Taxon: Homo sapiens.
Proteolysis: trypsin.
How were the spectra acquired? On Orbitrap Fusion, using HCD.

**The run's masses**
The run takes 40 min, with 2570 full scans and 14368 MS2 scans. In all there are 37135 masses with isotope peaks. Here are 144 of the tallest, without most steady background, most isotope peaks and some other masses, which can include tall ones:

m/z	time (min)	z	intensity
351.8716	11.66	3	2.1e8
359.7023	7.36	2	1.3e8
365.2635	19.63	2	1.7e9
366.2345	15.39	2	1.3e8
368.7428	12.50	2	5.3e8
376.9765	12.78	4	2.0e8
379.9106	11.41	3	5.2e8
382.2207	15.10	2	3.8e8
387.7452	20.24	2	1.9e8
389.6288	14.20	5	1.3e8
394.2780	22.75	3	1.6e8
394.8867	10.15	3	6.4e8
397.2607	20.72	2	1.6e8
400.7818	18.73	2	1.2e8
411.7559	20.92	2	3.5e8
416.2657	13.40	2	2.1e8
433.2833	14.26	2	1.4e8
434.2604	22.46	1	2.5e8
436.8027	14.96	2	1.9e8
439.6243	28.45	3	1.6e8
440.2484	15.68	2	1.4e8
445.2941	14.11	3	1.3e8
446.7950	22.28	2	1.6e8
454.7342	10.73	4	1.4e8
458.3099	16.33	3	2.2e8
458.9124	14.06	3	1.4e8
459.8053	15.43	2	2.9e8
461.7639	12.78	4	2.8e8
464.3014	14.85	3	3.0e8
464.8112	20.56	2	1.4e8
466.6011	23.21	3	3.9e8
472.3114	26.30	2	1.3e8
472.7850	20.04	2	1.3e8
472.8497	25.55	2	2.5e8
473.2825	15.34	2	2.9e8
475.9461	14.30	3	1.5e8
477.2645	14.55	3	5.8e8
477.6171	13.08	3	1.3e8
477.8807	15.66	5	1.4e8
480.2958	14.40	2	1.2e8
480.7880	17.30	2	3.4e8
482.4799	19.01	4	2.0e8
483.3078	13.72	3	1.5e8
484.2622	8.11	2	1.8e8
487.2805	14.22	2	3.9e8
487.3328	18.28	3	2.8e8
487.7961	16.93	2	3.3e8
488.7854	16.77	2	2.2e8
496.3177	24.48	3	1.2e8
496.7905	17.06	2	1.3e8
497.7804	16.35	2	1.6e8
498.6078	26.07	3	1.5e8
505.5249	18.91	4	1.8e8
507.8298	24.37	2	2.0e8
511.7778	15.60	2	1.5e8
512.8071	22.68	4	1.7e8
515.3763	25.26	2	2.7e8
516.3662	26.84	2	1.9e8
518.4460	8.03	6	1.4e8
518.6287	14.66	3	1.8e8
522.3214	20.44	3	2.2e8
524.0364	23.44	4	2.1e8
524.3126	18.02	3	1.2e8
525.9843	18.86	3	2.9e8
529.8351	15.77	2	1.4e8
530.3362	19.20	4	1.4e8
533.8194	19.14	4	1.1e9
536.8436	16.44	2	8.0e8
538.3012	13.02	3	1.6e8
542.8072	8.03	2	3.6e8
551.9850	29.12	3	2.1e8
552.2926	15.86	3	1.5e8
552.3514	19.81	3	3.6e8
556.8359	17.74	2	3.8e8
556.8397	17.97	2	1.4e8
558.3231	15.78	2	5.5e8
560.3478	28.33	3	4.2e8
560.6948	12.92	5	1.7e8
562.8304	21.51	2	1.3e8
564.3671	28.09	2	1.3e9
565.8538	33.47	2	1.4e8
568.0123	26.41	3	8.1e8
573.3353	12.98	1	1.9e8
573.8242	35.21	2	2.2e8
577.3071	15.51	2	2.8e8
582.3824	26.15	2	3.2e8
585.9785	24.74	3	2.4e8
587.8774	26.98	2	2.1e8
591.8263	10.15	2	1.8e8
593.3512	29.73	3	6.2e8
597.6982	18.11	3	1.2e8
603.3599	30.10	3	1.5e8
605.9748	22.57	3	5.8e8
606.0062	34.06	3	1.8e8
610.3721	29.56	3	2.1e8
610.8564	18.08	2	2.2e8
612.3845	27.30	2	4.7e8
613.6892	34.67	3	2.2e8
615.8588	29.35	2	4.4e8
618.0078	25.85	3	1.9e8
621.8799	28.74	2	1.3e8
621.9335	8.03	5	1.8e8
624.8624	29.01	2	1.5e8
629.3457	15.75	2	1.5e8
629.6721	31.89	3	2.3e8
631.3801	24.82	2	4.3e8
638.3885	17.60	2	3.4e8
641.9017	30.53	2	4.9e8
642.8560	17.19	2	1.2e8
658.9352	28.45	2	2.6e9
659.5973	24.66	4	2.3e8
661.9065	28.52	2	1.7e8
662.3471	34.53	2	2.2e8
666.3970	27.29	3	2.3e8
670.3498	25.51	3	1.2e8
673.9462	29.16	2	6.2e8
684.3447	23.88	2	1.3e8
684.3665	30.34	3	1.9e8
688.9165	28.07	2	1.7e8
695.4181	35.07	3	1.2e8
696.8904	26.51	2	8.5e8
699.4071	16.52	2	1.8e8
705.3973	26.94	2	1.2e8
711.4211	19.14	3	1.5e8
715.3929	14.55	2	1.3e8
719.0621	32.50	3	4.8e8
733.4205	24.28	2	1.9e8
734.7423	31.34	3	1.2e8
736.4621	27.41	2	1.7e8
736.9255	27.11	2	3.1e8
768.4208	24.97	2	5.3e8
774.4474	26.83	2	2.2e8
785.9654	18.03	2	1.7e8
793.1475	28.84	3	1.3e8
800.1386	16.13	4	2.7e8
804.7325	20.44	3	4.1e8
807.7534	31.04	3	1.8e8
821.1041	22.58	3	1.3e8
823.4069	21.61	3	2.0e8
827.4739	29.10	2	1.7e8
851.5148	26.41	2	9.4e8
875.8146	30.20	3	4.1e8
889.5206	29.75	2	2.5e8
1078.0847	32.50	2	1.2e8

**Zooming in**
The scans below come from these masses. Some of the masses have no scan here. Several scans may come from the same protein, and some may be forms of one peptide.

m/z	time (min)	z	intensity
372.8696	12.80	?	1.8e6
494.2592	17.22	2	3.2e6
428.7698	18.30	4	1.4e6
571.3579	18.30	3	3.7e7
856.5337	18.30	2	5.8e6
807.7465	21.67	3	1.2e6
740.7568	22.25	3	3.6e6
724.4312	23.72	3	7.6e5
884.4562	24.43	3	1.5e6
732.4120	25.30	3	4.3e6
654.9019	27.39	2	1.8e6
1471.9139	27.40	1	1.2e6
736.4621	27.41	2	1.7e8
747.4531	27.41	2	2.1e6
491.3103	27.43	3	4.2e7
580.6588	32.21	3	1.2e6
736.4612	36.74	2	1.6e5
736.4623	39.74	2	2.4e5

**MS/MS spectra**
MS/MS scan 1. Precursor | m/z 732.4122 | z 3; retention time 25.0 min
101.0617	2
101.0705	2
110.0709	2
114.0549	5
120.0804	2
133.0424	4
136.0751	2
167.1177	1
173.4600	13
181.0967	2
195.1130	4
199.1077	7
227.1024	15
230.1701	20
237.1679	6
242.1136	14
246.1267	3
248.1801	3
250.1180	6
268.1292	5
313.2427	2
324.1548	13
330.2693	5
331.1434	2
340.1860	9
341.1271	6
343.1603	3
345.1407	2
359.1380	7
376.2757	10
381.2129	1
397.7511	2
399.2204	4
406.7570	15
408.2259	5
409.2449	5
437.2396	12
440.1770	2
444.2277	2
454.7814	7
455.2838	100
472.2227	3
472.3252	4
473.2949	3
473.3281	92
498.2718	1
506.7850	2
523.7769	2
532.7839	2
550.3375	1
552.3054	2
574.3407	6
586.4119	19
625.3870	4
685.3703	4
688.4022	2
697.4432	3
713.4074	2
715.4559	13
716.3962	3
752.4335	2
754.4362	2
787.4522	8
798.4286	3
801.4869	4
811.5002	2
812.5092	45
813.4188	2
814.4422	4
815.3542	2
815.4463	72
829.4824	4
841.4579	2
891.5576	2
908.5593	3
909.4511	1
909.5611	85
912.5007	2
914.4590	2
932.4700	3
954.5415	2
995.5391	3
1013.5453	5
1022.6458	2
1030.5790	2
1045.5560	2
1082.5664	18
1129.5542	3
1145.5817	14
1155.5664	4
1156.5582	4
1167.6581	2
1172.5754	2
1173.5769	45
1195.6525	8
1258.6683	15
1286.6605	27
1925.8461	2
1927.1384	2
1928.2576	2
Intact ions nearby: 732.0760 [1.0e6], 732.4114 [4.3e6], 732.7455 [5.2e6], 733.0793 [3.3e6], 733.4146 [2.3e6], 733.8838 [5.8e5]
Assignments: 376.2757 (y1+ +K[+229.1629]) | 473.3281 (y2+ +P) | 237.1679 (y2++) | 586.4119 (y3+ +L) | 715.4559 (y4+ +E) | 812.5092 (y5+ +P) | 406.7570 (y5++) | 909.5611 (y6+ +P) | 455.2838 (y6++) | 1022.6458 (y7+ +I) | 114.0549 (b1+ +[+42.0106]-A) | 242.1136 (b2+ +Q) | 343.1603 (b3+ +T) | 815.4463 (b5+ +DK[+229.1629]) | 408.2259 (b5++) | 912.5007 (b6+ +P) | 1013.5453 (b7+ +T) | 1173.5769 (b8+ +C[+57.0215]) | 1286.6605 (b9+ +I) | 697.4432 (y4-H2O+) | 397.7511 (y5-H2O++) | 891.5576 (y6-H2O+) | 440.1770 (b4-H2O+) | 399.2204 (b5-H2O++) | 995.5391 (b7-H2O+) | 498.2718 (b7-H2O++) | 1155.5664 (b8-H2O+) | 1156.5582 (b8-NH3+) | 787.4522 (a5+) | 1145.5817 (a8+) | 1258.6683 (a9+) | 167.1177 (internal PP-CO) | 181.0967 (internal PT-H2O) | 195.1130 (internal PP) | 199.1077 (internal PT) | 227.1024 (internal PE) | 324.1548 (internal PPE) | 340.1860 (internal PEL) | 341.1271 (internal PTC[+57.0215]-H2O) | 345.1407 (internal QTD) | 359.1380 (internal PTC[+57.0215]) | 437.2396 (internal IPPE) | 472.2227 (internal PTC[+57.0215]I) | 473.2949 (internal DK[+229.1629]) | 574.3407 (internal TDK[+229.1629]) | 716.3962 (internal K[+229.1629]PTC[+57.0215]) | 101.0705 (imm(Q)) | 133.0424 (imm(C(cam))) | 230.1701 (tag ion)
Possible peptides:
1. [+42.0106]-AQTDK[+229.1629]PTC[+57.0215]IPPELPK[+229.1629] | 99%
Protein: Ropporin-1A (ROPN1, Q9HAT0) (or a close relative)

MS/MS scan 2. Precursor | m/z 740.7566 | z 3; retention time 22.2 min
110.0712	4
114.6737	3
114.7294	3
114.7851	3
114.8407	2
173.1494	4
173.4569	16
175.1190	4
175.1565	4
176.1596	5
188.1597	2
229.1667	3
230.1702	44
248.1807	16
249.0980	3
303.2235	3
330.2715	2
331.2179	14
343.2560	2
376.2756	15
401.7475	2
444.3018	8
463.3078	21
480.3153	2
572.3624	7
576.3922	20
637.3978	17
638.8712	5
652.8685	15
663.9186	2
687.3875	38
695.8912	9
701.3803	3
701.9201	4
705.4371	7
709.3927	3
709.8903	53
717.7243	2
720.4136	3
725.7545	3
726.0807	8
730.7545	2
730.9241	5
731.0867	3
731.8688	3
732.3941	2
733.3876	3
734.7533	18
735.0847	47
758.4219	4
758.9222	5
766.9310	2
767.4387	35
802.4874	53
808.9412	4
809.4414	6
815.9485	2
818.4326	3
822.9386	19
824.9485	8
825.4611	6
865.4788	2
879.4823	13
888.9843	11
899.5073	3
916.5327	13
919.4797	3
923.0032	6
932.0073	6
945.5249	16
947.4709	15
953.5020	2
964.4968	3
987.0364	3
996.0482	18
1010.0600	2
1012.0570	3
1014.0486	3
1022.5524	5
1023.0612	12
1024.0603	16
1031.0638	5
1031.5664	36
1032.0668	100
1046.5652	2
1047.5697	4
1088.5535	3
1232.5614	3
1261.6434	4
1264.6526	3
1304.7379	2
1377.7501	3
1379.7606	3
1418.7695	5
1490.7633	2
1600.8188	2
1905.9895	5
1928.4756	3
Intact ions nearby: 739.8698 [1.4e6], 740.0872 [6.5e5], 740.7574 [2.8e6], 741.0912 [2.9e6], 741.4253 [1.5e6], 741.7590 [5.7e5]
Assignments: 376.2756 (y1+ +K[+229.1629]) | 463.3078 (y2+ +S) | 576.3922 (y3+ +L) | 705.4371 (y4+ +E) | 802.4874 (y5+ +P) | 401.7475 (y5++) | 916.5327 (y6+ +N) | 637.3978 (y7++ +K[+229.1629]) | 701.9201 (y8++ +E) | 767.4387 (y9++ +M) | 824.9485 (y10++ +D) | 888.9843 (y11++ +Q) | 945.5249 (y12++ +L) | 331.2179 (b1+ +[+229.1629]-T) | 444.3018 (b2+ +L) | 572.3624 (b3+ +Q) | 687.3875 (b4+ +D) | 818.4326 (b5+ +M) | 947.4709 (b6+ +E) | 1304.7379 (b7+ +K[+229.1629]) | 652.8685 (b7++) | 1418.7695 (b8+ +N) | 709.8903 (b8++) | 758.4219 (b9++ +P) | 822.9386 (b10++ +E) | 879.4823 (b11++ +L) | 923.0032 (b12++ +S) | 899.5073 (y6-NH3+) | 758.9222 (y9-NH3++) | 815.9485 (y10-H2O++) | 701.3803 (b8-NH3++) | 303.2235 (a1+) | 919.4797 (a6+) | 734.7533 (p-H2O+++) | 735.0847 (p-NH3+++) | 732.3941 (internal MEK[+229.1629]N) | 230.1702 (tag ion)
Possible peptides:
1. [+229.1629]-TLQDMEK[+229.1629]NPELSK[+229.1629] | 99%
Protein: Transport and Golgi organization protein 1 homolog (MIA3, Q5JRA6)

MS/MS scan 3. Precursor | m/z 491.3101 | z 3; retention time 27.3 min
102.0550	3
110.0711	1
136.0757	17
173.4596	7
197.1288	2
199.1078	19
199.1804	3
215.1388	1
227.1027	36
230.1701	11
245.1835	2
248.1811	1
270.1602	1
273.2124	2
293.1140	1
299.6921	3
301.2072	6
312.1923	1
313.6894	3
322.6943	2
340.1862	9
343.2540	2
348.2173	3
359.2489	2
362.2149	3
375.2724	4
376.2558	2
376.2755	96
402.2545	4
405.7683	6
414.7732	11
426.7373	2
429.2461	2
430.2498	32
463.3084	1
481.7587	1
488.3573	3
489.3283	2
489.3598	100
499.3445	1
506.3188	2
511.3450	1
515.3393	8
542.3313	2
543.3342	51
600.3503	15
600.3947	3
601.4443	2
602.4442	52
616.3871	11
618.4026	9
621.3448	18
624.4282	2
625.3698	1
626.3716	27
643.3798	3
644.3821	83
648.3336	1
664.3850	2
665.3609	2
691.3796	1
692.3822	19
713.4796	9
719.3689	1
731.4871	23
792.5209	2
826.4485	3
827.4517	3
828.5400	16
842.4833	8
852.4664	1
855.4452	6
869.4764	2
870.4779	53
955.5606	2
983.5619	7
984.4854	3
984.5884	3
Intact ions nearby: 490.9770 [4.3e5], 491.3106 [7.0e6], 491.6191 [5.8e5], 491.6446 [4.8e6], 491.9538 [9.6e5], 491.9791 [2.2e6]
Assignments: 376.2755 (y1+ +K[+229.1629]) | 489.3598 (y2+ +L) | 245.1835 (y2++) | 602.4442 (y3+ +L) | 731.4871 (y4+ +E) | 828.5400 (y5+ +P) | 414.7732 (y5++) | 301.2072 (b1+ +[+229.1629]-A) | 430.2498 (b2+ +E) | 543.3342 (b3+ +L) | 644.3821 (b4+ +T) | 870.4779 (b6+ +PE) | 983.5619 (b7+ +L) | 359.2489 (y1-NH3+) | 713.4796 (y4-H2O+) | 405.7683 (y5-H2O++) | 626.3716 (b4-H2O+) | 852.4664 (b6-H2O+) | 273.2124 (a1+) | 402.2545 (a2+) | 515.3393 (a3+) | 616.3871 (a4+) | 842.4833 (a6+) | 955.5606 (a7+) | 197.1288 (internal LT-H2O) | 199.1078 (internal TP) | 215.1388 (internal LT) | 227.1027 (internal PE) | 312.1923 (internal LTP) | 340.1862 (internal PEL) | 102.0550 (imm(E)) | 230.1701 (tag ion)
Possible peptides:
1. [+229.1629]-AELTPELLK[+229.1629] | 99%
Protein: Ropporin-1A (ROPN1, Q9HAT0) (or a close relative)
Likely also present: [+229.1629]-LYDAYELK[+229.1629], charge 3, m/z 491.62; its peaks: 506.3188 (b2+) | 618.4026 (y3+) | 621.3448 (b3+) | 692.3822 (b4+) | 855.4452 (b5+) | 984.4854 (b6+)

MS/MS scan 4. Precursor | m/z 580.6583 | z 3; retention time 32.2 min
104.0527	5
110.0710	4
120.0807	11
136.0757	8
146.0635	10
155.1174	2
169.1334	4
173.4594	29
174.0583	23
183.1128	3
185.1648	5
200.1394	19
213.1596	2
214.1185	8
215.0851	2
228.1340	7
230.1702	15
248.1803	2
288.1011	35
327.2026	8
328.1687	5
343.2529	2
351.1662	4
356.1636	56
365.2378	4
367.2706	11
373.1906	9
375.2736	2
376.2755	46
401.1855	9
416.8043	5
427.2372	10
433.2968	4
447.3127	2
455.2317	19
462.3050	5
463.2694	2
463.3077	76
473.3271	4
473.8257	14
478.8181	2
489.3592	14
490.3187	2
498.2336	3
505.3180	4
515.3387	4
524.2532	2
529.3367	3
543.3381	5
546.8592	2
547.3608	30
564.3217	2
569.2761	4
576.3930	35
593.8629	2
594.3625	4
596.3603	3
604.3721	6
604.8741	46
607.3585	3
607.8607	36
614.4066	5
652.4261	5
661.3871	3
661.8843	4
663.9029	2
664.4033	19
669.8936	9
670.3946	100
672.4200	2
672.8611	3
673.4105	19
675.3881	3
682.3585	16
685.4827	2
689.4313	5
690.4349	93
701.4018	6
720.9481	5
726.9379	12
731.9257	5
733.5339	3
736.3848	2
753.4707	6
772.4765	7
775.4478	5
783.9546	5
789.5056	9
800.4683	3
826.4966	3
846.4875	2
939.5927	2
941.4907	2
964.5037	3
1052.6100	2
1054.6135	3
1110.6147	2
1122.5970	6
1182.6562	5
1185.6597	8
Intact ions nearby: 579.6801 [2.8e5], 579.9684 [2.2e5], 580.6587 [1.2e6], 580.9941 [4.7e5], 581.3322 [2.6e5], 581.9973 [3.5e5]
Assignments: 376.2755 (y1+ +K[+229.1629]) | 733.5339 (y2+ +K[+229.1629]) | 367.2706 (y2++) | 416.8043 (y3++ +V) | 473.8257 (y4++ +N) | 547.3608 (y5++ +F) | 604.8741 (y6++ +D) | 670.3946 (y7++ +M) | 726.9379 (y8++ +I) | 783.9546 (y9++ +N) | 174.0583 (b1+ +[+42.0106]-M) | 288.1011 (b2+ +N) | 401.1855 (b3+ +I) | 596.3603 (y6-NH3++) | 661.3871 (y7-H2O++) | 661.8843 (y7-NH3++) | 775.4478 (y9-NH3++) | 146.0635 (a1+) | 373.1906 (a3+) | 104.0527 (imm(M)) | 120.0807 (imm(F)) | 230.1702 (tag ion)
Possible peptides:
1. [+42.0106]-MNIMDFNVK[+229.1629]K[+229.1629] | 99%
Protein: Endophilin-B1 (SH3GLB1, Q9Y371)

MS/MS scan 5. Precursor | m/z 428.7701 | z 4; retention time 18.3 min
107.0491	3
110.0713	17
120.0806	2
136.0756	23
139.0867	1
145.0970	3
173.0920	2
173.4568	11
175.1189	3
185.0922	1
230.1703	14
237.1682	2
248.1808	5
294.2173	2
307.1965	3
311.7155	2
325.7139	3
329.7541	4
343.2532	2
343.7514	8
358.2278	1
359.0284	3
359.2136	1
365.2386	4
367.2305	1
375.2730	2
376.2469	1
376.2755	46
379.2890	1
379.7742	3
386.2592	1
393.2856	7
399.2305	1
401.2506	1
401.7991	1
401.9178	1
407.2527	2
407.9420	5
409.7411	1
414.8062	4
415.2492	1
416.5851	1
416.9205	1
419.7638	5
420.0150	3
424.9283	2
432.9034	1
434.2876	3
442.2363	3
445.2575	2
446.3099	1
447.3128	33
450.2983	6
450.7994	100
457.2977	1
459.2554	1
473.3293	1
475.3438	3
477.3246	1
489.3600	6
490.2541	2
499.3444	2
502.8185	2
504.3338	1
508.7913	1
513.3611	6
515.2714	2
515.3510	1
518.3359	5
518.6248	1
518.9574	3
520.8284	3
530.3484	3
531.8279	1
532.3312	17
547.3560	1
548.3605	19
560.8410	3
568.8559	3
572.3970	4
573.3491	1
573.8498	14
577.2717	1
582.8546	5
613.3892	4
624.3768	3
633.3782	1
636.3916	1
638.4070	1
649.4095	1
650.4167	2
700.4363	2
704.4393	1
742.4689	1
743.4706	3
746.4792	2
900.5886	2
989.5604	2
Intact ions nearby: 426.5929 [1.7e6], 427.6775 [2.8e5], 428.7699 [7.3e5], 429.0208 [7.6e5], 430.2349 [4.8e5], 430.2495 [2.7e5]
Assignments: 376.2755 (y1+ +K[+229.1629]) | 447.3128 (y2+ +A) | 548.3605 (y3+ +T) | 649.4095 (y4+ +T) | 294.2173 (b1++ +[+229.1629]-K[+229.1629]) | 343.7514 (b2++ +V) | 393.2856 (b3++ +V) | 900.5886 (b4+ +D) | 450.7994 (b4++) | 532.3312 (b5++ +Y) | 582.8546 (b6++ +T) | 633.3782 (b7++ +T) | 530.3484 (y3-H2O+) | 573.8498 (b6-H2O++) | 624.3768 (b7-H2O++) | 145.0970 (internal TA-CO) | 173.0920 (internal TA) | 136.0756 (imm(Y)) | 230.1703 (tag ion)
Possible peptides:
1. [+229.1629]-K[+229.1629]VVDYTTAK[+229.1629] | 99%
Protein: Ras-related protein Rab-1A (RAB1A, P62820)

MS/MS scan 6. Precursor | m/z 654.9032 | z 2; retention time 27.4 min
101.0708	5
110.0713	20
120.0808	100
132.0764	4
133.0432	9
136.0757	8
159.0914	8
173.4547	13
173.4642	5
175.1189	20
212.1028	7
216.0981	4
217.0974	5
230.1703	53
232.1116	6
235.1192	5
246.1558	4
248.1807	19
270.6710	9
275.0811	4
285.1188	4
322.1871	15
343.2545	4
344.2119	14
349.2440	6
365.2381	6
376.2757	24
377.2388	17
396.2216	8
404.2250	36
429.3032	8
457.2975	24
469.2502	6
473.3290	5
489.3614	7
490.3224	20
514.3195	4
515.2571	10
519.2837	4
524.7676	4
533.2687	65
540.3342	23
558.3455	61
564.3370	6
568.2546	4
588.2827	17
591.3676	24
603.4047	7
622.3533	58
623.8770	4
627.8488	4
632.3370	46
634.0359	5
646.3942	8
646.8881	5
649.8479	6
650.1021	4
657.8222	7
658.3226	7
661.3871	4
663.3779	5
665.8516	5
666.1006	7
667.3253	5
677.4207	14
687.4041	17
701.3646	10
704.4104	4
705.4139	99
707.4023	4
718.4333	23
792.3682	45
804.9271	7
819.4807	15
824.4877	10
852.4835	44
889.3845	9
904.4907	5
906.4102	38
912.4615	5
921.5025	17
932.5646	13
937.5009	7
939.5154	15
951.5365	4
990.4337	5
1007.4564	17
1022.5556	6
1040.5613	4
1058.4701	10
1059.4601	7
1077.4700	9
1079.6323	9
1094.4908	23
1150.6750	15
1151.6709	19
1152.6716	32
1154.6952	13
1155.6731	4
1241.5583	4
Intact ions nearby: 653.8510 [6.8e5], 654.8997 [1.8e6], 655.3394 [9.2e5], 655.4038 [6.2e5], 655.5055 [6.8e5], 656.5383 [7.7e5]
Assignments: 376.2757 (y1+ +K[+229.1629]) | 591.3676 (y3+ +NT) | 819.4807 (y5+ +ID) | 932.5646 (y6+ +I) | 377.2388 (b1+ +[+229.1629]-F) | 490.3224 (b2+ +I) | 603.4047 (b3+ +I) | 718.4333 (b4+ +D) | 349.2440 (a1+) | 120.0808 (imm(F)) | 230.1703 (tag ion)
Possible peptides:
1. [+229.1629]-FIIDNTK[+229.1629] | 60%

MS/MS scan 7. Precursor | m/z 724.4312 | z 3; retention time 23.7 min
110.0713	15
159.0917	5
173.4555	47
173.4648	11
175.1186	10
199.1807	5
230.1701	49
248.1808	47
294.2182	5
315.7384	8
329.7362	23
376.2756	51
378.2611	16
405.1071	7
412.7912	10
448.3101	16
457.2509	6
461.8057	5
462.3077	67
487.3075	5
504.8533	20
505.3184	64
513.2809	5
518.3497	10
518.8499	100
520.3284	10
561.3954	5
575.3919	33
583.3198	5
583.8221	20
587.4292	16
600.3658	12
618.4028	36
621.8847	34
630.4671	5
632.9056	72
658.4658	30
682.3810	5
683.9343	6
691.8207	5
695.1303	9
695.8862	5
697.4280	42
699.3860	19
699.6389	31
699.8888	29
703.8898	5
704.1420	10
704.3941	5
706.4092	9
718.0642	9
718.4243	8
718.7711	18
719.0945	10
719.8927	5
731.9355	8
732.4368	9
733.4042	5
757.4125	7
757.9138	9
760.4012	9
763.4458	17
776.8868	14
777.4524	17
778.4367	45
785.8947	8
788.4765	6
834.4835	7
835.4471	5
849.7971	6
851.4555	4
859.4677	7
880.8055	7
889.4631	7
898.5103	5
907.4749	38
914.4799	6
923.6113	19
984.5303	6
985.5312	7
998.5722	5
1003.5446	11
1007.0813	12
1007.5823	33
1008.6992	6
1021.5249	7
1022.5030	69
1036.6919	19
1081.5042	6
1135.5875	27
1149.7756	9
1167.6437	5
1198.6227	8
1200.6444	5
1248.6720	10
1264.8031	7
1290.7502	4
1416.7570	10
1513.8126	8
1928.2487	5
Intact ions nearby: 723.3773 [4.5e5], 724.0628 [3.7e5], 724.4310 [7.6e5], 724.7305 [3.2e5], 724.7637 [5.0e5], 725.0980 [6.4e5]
Assignments: 376.2756 (y1+ +K[+229.1629]) | 505.3184 (y2+ +E) | 618.4028 (y3+ +I) | 778.4367 (y4+ +C[+57.0215]) | 907.4749 (y5+ +E) | 1022.5030 (y6+ +D) | 1135.5875 (y7+ +I) | 1248.6720 (y8+ +L) | 1416.7570 (y10+ +PA) | 1513.8126 (y11+ +P) | 757.4125 (y11++) | 587.4292 (b1+ +[+229.1629]-K[+229.1629]) | 294.2182 (b1++) | 658.4658 (b2+ +A) | 329.7362 (b2++) | 378.2611 (b3++ +P) | 923.6113 (b5+ +PA) | 462.3077 (b5++) | 1036.6919 (b6+ +L) | 518.8499 (b6++) | 1149.7756 (b7+ +I) | 575.3919 (b7++) | 1264.8031 (b8+ +D) | 632.9056 (b8++) | 697.4280 (b9++ +E) | 898.5103 (b12++ +C[+57.0215]IE) | 487.3075 (y2-H2O+) | 889.4631 (y5-H2O+) | 630.4671 (a2+) | 1008.6992 (a6+) | 718.4243 (p-H2O+++) | 405.1071 (internal DEC[+57.0215]) | 230.1701 (tag ion) | 757.9138 (y11++ 13C)
Possible peptides:
1. [+229.1629]-K[+229.1629]APPALIDEC[+57.0215]IEK[+229.1629] | 99%
Protein: TBC1 domain family member 1 (TBC1D1, Q86TI0)

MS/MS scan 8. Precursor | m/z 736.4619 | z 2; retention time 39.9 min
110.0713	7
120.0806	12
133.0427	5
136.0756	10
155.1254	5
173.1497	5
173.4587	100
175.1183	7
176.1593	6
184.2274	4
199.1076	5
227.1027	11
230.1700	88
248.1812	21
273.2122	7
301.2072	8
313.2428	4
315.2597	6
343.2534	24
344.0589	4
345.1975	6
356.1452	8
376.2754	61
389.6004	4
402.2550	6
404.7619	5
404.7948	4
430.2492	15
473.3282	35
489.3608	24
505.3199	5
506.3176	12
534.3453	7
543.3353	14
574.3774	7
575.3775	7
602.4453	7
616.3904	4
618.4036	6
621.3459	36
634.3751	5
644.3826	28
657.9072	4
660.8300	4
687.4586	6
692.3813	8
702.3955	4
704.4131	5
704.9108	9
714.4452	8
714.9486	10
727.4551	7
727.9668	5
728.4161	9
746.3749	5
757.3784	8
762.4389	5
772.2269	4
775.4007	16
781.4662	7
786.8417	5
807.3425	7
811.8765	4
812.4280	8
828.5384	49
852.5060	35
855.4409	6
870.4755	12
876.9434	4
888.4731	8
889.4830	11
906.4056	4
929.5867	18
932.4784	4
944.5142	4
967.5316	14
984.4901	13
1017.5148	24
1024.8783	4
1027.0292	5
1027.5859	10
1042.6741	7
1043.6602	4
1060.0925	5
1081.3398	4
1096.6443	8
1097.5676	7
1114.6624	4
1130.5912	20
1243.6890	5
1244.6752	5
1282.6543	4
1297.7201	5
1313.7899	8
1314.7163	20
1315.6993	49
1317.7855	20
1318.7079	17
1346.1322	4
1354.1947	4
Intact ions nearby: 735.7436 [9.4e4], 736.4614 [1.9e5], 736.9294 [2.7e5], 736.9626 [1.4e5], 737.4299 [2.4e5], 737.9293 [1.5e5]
The same neutral mass as scan 3, in a different charge state, but 13 min later. Recurring here: that scan's b2+, b3+, b4+, b6+, y1+, y2+, y3+ and y5+.
Assignments: 376.2754 (y1+ +K[+229.1629]) | 489.3608 (y2+ +L) | 602.4453 (y3+ +L) | 828.5384 (y5+ +PE) | 929.5867 (y6+ +T) | 1042.6741 (y7+ +L) | 301.2072 (b1+ +[+229.1629]-A) | 430.2492 (b2+ +E) | 543.3353 (b3+ +L) | 644.3826 (b4+ +T) | 870.4755 (b6+ +PE) | 1096.6443 (b8+ +LL) | 273.2122 (a1+) | 402.2550 (a2+) | 616.3904 (a4+) | 727.4551 (p-H2O++) | 230.1700 (tag ion)
Possible peptides:
1. [+229.1629]-AELTPELLK[+229.1629] | 99%
Protein: Ropporin-1A (ROPN1, Q9HAT0) (or a close relative)
Likely also present: [+229.1629]-LYDAYELK[+229.1629], charge 2, m/z 736.93; its peaks: 506.3176 (b2+) | 618.4036 (y3+) | 621.3459 (b3+) | 692.3813 (b4+) | 781.4662 (y4+) | 852.5060 (y5+) | 855.4409 (b5+) | 967.5316 (y6+) | 984.4901 (b6+) | 1097.5676 (b7+) | 1130.5912 (y7+)

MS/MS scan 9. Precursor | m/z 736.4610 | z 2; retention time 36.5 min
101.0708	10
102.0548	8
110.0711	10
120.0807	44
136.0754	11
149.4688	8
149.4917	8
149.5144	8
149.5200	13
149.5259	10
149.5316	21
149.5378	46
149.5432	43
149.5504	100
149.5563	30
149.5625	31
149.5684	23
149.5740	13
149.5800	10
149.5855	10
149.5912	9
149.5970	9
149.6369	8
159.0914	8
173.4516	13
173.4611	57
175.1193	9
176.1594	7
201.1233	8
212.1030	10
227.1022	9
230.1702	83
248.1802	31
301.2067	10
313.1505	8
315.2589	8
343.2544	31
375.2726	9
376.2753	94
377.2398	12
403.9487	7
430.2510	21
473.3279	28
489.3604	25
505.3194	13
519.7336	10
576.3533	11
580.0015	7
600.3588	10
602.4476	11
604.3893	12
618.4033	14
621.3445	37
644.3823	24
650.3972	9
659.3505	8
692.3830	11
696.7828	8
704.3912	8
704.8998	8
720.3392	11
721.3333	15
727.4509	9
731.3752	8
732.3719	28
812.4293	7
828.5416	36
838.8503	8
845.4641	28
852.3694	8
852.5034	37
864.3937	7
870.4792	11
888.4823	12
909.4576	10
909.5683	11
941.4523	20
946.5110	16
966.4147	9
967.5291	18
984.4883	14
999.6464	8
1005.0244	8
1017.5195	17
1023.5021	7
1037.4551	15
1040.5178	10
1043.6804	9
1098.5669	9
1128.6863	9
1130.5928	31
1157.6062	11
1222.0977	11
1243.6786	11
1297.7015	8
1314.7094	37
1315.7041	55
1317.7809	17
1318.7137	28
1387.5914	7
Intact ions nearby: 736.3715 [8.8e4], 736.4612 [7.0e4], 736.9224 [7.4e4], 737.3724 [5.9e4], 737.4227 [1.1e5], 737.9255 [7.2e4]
Same neutral mass as scan 3, at another charge, but 9 min later. The peaks in common include scan 3's b1+, b2+, b4+, b6+, y1+, y2+, y3+ and y5+.
Assignments: 376.2753 (y1+ +K[+229.1629]) | 489.3604 (y2+ +L) | 602.4476 (y3+ +L) | 828.5416 (y5+ +PE) | 301.2067 (b1+ +[+229.1629]-A) | 430.2510 (b2+ +E) | 644.3823 (b4+ +LT) | 870.4792 (b6+ +PE) | 727.4509 (p-H2O++) | 102.0548 (imm(E)) | 230.1702 (tag ion)
Possible peptides:
1. [+229.1629]-AELTPELLK[+229.1629] | 90%
Protein: Ropporin-1A (ROPN1, Q9HAT0) (or a close relative)

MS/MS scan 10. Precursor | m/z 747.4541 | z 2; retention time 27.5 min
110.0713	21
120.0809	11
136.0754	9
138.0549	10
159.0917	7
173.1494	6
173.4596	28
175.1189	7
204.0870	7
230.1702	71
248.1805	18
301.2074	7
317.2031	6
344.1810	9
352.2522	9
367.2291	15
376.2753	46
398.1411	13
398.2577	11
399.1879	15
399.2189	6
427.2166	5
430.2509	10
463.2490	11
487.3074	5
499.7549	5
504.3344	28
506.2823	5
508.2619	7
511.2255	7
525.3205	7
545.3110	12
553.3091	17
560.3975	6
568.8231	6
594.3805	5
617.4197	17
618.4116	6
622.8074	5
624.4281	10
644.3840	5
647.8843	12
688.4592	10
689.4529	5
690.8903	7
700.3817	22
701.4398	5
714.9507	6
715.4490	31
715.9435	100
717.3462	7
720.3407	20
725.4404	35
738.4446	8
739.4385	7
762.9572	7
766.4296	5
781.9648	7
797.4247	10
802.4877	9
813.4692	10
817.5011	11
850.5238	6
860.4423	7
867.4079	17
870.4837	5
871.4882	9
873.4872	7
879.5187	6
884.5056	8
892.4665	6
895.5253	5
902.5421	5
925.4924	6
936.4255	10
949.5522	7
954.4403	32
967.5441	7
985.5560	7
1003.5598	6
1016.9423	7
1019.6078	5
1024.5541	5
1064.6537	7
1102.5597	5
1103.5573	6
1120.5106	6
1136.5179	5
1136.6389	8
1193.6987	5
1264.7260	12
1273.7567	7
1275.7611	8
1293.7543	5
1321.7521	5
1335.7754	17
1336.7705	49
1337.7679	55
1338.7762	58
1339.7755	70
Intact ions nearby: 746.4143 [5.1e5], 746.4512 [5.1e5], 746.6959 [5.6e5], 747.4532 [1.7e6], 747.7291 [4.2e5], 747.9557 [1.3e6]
Assignments: 376.2753 (y1+ +K[+229.1629]) | 850.5238 (y5+) | 1064.6537 (y7+ +LT) | 1193.6987 (y8+ +E) | 301.2074 (b1+ +[+229.1629]-A) | 430.2509 (b2+ +E) | 644.3840 (b4+ +LT) | 892.4665 (b6+ +PE[+21.9819]) | 525.3205 (b3-H2O+) | 738.4446 (p-H2O++) | 230.1702 (tag ion)
Possible peptides:
1. [+229.1629]-AELTPELLK[+229.1629] with a sodium ion in place of a proton (+21.982 Da) (unlocalised) | 35%
Protein: Ropporin-1A (ROPN1, Q9HAT0) (or a close relative), if the peptide is right

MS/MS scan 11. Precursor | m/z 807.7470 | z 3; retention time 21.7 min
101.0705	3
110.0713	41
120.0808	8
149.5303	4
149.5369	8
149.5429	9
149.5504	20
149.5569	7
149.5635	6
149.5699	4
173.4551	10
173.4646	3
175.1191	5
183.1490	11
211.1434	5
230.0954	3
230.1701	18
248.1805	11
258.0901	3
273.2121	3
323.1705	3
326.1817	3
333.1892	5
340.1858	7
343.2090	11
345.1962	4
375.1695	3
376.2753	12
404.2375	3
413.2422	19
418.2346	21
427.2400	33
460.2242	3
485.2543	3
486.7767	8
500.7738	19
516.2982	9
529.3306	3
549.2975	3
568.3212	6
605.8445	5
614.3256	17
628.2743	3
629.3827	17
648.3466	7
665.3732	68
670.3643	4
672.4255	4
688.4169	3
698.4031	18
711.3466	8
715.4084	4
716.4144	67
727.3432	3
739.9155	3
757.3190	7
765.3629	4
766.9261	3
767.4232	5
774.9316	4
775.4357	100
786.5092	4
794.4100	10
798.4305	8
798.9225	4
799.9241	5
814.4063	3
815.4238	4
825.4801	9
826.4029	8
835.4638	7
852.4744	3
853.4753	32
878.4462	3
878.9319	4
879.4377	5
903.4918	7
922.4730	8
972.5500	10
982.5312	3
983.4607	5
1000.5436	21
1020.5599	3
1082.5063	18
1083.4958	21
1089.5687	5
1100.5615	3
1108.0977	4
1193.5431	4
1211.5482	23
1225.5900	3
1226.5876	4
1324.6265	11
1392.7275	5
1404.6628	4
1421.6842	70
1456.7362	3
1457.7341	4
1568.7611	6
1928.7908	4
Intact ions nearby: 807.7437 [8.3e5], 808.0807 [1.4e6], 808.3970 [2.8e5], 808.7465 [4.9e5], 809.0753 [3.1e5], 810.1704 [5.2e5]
Assignments: 175.1191 (y1+ +R) | 343.2090 (y3+ +PA) | 568.3212 (y5+ +PQ) | 665.3732 (y6+ +P) | 333.1892 (y6++) | 794.4100 (y7+ +E) | 922.4730 (y8+ +Q) | 1082.5063 (y9+ +C[+57.0215]) | 1211.5482 (y10+ +E) | 1324.6265 (y11+ +I) | 1421.6842 (y12+ +P) | 711.3466 (y12++) | 1568.7611 (y13+ +F) | 516.2982 (b3+ +[+229.1629]-ANT) | 629.3827 (b4+ +L) | 716.4144 (b5+ +S) | 853.4753 (b6+ +H) | 427.2400 (b6++) | 1000.5436 (b7+ +F) | 500.7738 (b7++) | 549.2975 (b8++ +P) | 605.8445 (b9++ +I) | 670.3643 (b10++ +E) | 814.4063 (b12++ +C[+57.0215]Q) | 878.9319 (b13++ +E) | 326.1817 (y3-NH3+) | 648.3466 (y6-NH3+) | 1193.5431 (y10-H2O+) | 1404.6628 (y12-NH3+) | 698.4031 (b5-H2O+) | 835.4638 (b6-H2O+) | 418.2346 (b6-H2O++) | 982.5312 (b7-H2O+) | 273.2121 (a1+) | 688.4169 (a5+) | 825.4801 (a6+) | 972.5500 (a7+) | 183.1490 (internal PI-CO) | 211.1434 (internal PI) | 323.1705 (internal PPQ) | 340.1858 (internal PIE) | 485.2543 (internal LSHF) | 628.2743 (internal PIEC[+57.0215]Q) | 757.3190 (internal PIEC[+57.0215]QE) | 101.0705 (imm(Q)) | 110.0713 (imm(H)) | 120.0808 (imm(F)) | 230.1701 (tag ion) | 879.4377 (b13++ 13C)
Possible peptides:
1. [+229.1629]-ANTLSHFPIEC[+57.0215]QEPPQPAR | 99%
Protein: TBC1 domain family member 1 (TBC1D1, Q86TI0)

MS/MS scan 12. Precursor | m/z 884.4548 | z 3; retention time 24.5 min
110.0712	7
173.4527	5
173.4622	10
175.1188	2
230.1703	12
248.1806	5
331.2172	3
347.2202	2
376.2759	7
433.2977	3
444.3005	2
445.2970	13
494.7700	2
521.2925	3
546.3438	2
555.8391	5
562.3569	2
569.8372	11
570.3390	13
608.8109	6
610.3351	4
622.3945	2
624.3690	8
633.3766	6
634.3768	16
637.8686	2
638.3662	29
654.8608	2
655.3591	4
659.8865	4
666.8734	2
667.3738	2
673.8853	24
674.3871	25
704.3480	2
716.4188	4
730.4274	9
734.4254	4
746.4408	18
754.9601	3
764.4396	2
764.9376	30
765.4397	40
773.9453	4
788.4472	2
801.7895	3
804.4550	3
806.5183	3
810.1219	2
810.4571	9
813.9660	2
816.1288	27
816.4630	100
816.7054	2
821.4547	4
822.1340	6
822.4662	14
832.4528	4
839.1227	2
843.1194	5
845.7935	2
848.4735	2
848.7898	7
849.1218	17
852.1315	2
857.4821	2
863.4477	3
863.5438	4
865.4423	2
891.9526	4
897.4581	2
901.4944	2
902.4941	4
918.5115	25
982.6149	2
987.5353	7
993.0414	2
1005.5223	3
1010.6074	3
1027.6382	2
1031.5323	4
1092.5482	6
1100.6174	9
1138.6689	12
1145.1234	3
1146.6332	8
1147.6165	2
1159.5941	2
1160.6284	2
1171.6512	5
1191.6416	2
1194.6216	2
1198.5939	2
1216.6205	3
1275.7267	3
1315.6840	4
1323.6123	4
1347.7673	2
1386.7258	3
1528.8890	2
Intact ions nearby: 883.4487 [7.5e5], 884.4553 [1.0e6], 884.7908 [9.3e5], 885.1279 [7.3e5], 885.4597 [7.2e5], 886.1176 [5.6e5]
Assignments: no assignments
Possible peptides: no peptide assigned

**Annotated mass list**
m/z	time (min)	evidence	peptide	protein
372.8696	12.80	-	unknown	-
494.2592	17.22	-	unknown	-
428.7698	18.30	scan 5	[+229.1629]-K[+229.1629]VVDYTTAK[+229.1629]	RAB1A
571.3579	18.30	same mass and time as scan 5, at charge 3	[+229.1629]-K[+229.1629]VVDYTTAK[+229.1629]	RAB1A
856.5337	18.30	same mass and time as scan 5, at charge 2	[+229.1629]-K[+229.1629]VVDYTTAK[+229.1629]	RAB1A
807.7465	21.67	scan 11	[+229.1629]-ANTLSHFPIEC[+57.0215]QEPPQPAR	TBC1D1
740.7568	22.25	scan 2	[+229.1629]-TLQDMEK[+229.1629]NPELSK[+229.1629]	MIA3
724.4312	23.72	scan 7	[+229.1629]-K[+229.1629]APPALIDEC[+57.0215]IEK[+229.1629]	TBC1D1
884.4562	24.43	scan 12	unknown	-
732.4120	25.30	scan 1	[+42.0106]-AQTDK[+229.1629]PTC[+57.0215]IPPELPK[+229.1629]	ROPN1 (or a close relative)
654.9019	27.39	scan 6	[+229.1629]-FIIDNTK[+229.1629] (uncertain)	-
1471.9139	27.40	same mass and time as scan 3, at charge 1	[+229.1629]-AELTPELLK[+229.1629]	ROPN1 (or a close relative)
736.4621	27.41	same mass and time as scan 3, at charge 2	[+229.1629]-AELTPELLK[+229.1629]	ROPN1 (or a close relative)
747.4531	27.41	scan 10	[+229.1629]-AELTPELLK[+229.1629] plus a sodium ion in place of a proton (+21.982 Da), site not determined (only a guess)	ROPN1 (or a close relative), if the peptide is right
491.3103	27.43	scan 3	[+229.1629]-AELTPELLK[+229.1629]	ROPN1 (or a close relative)
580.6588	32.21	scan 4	[+42.0106]-MNIMDFNVK[+229.1629]K[+229.1629]	SH3GLB1
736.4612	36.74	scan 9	[+229.1629]-AELTPELLK[+229.1629]	ROPN1 (or a close relative)
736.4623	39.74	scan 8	[+229.1629]-AELTPELLK[+229.1629]	ROPN1 (or a close relative)

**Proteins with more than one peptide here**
- Scans 1, 3, 8 and 9: 2 peptides of Ropporin-1A (ROPN1, Q9HAT0). These scans cover residues 2-16 and 65-73 of its 212 residues. Each could also come from a close relative. Scan 10 may belong here too.
- Scans 7 and 11: 2 peptides of TBC1 domain family member 1 (TBC1D1, Q86TI0). These scans cover residues 187-199 and 594-612 of its 1168 residues.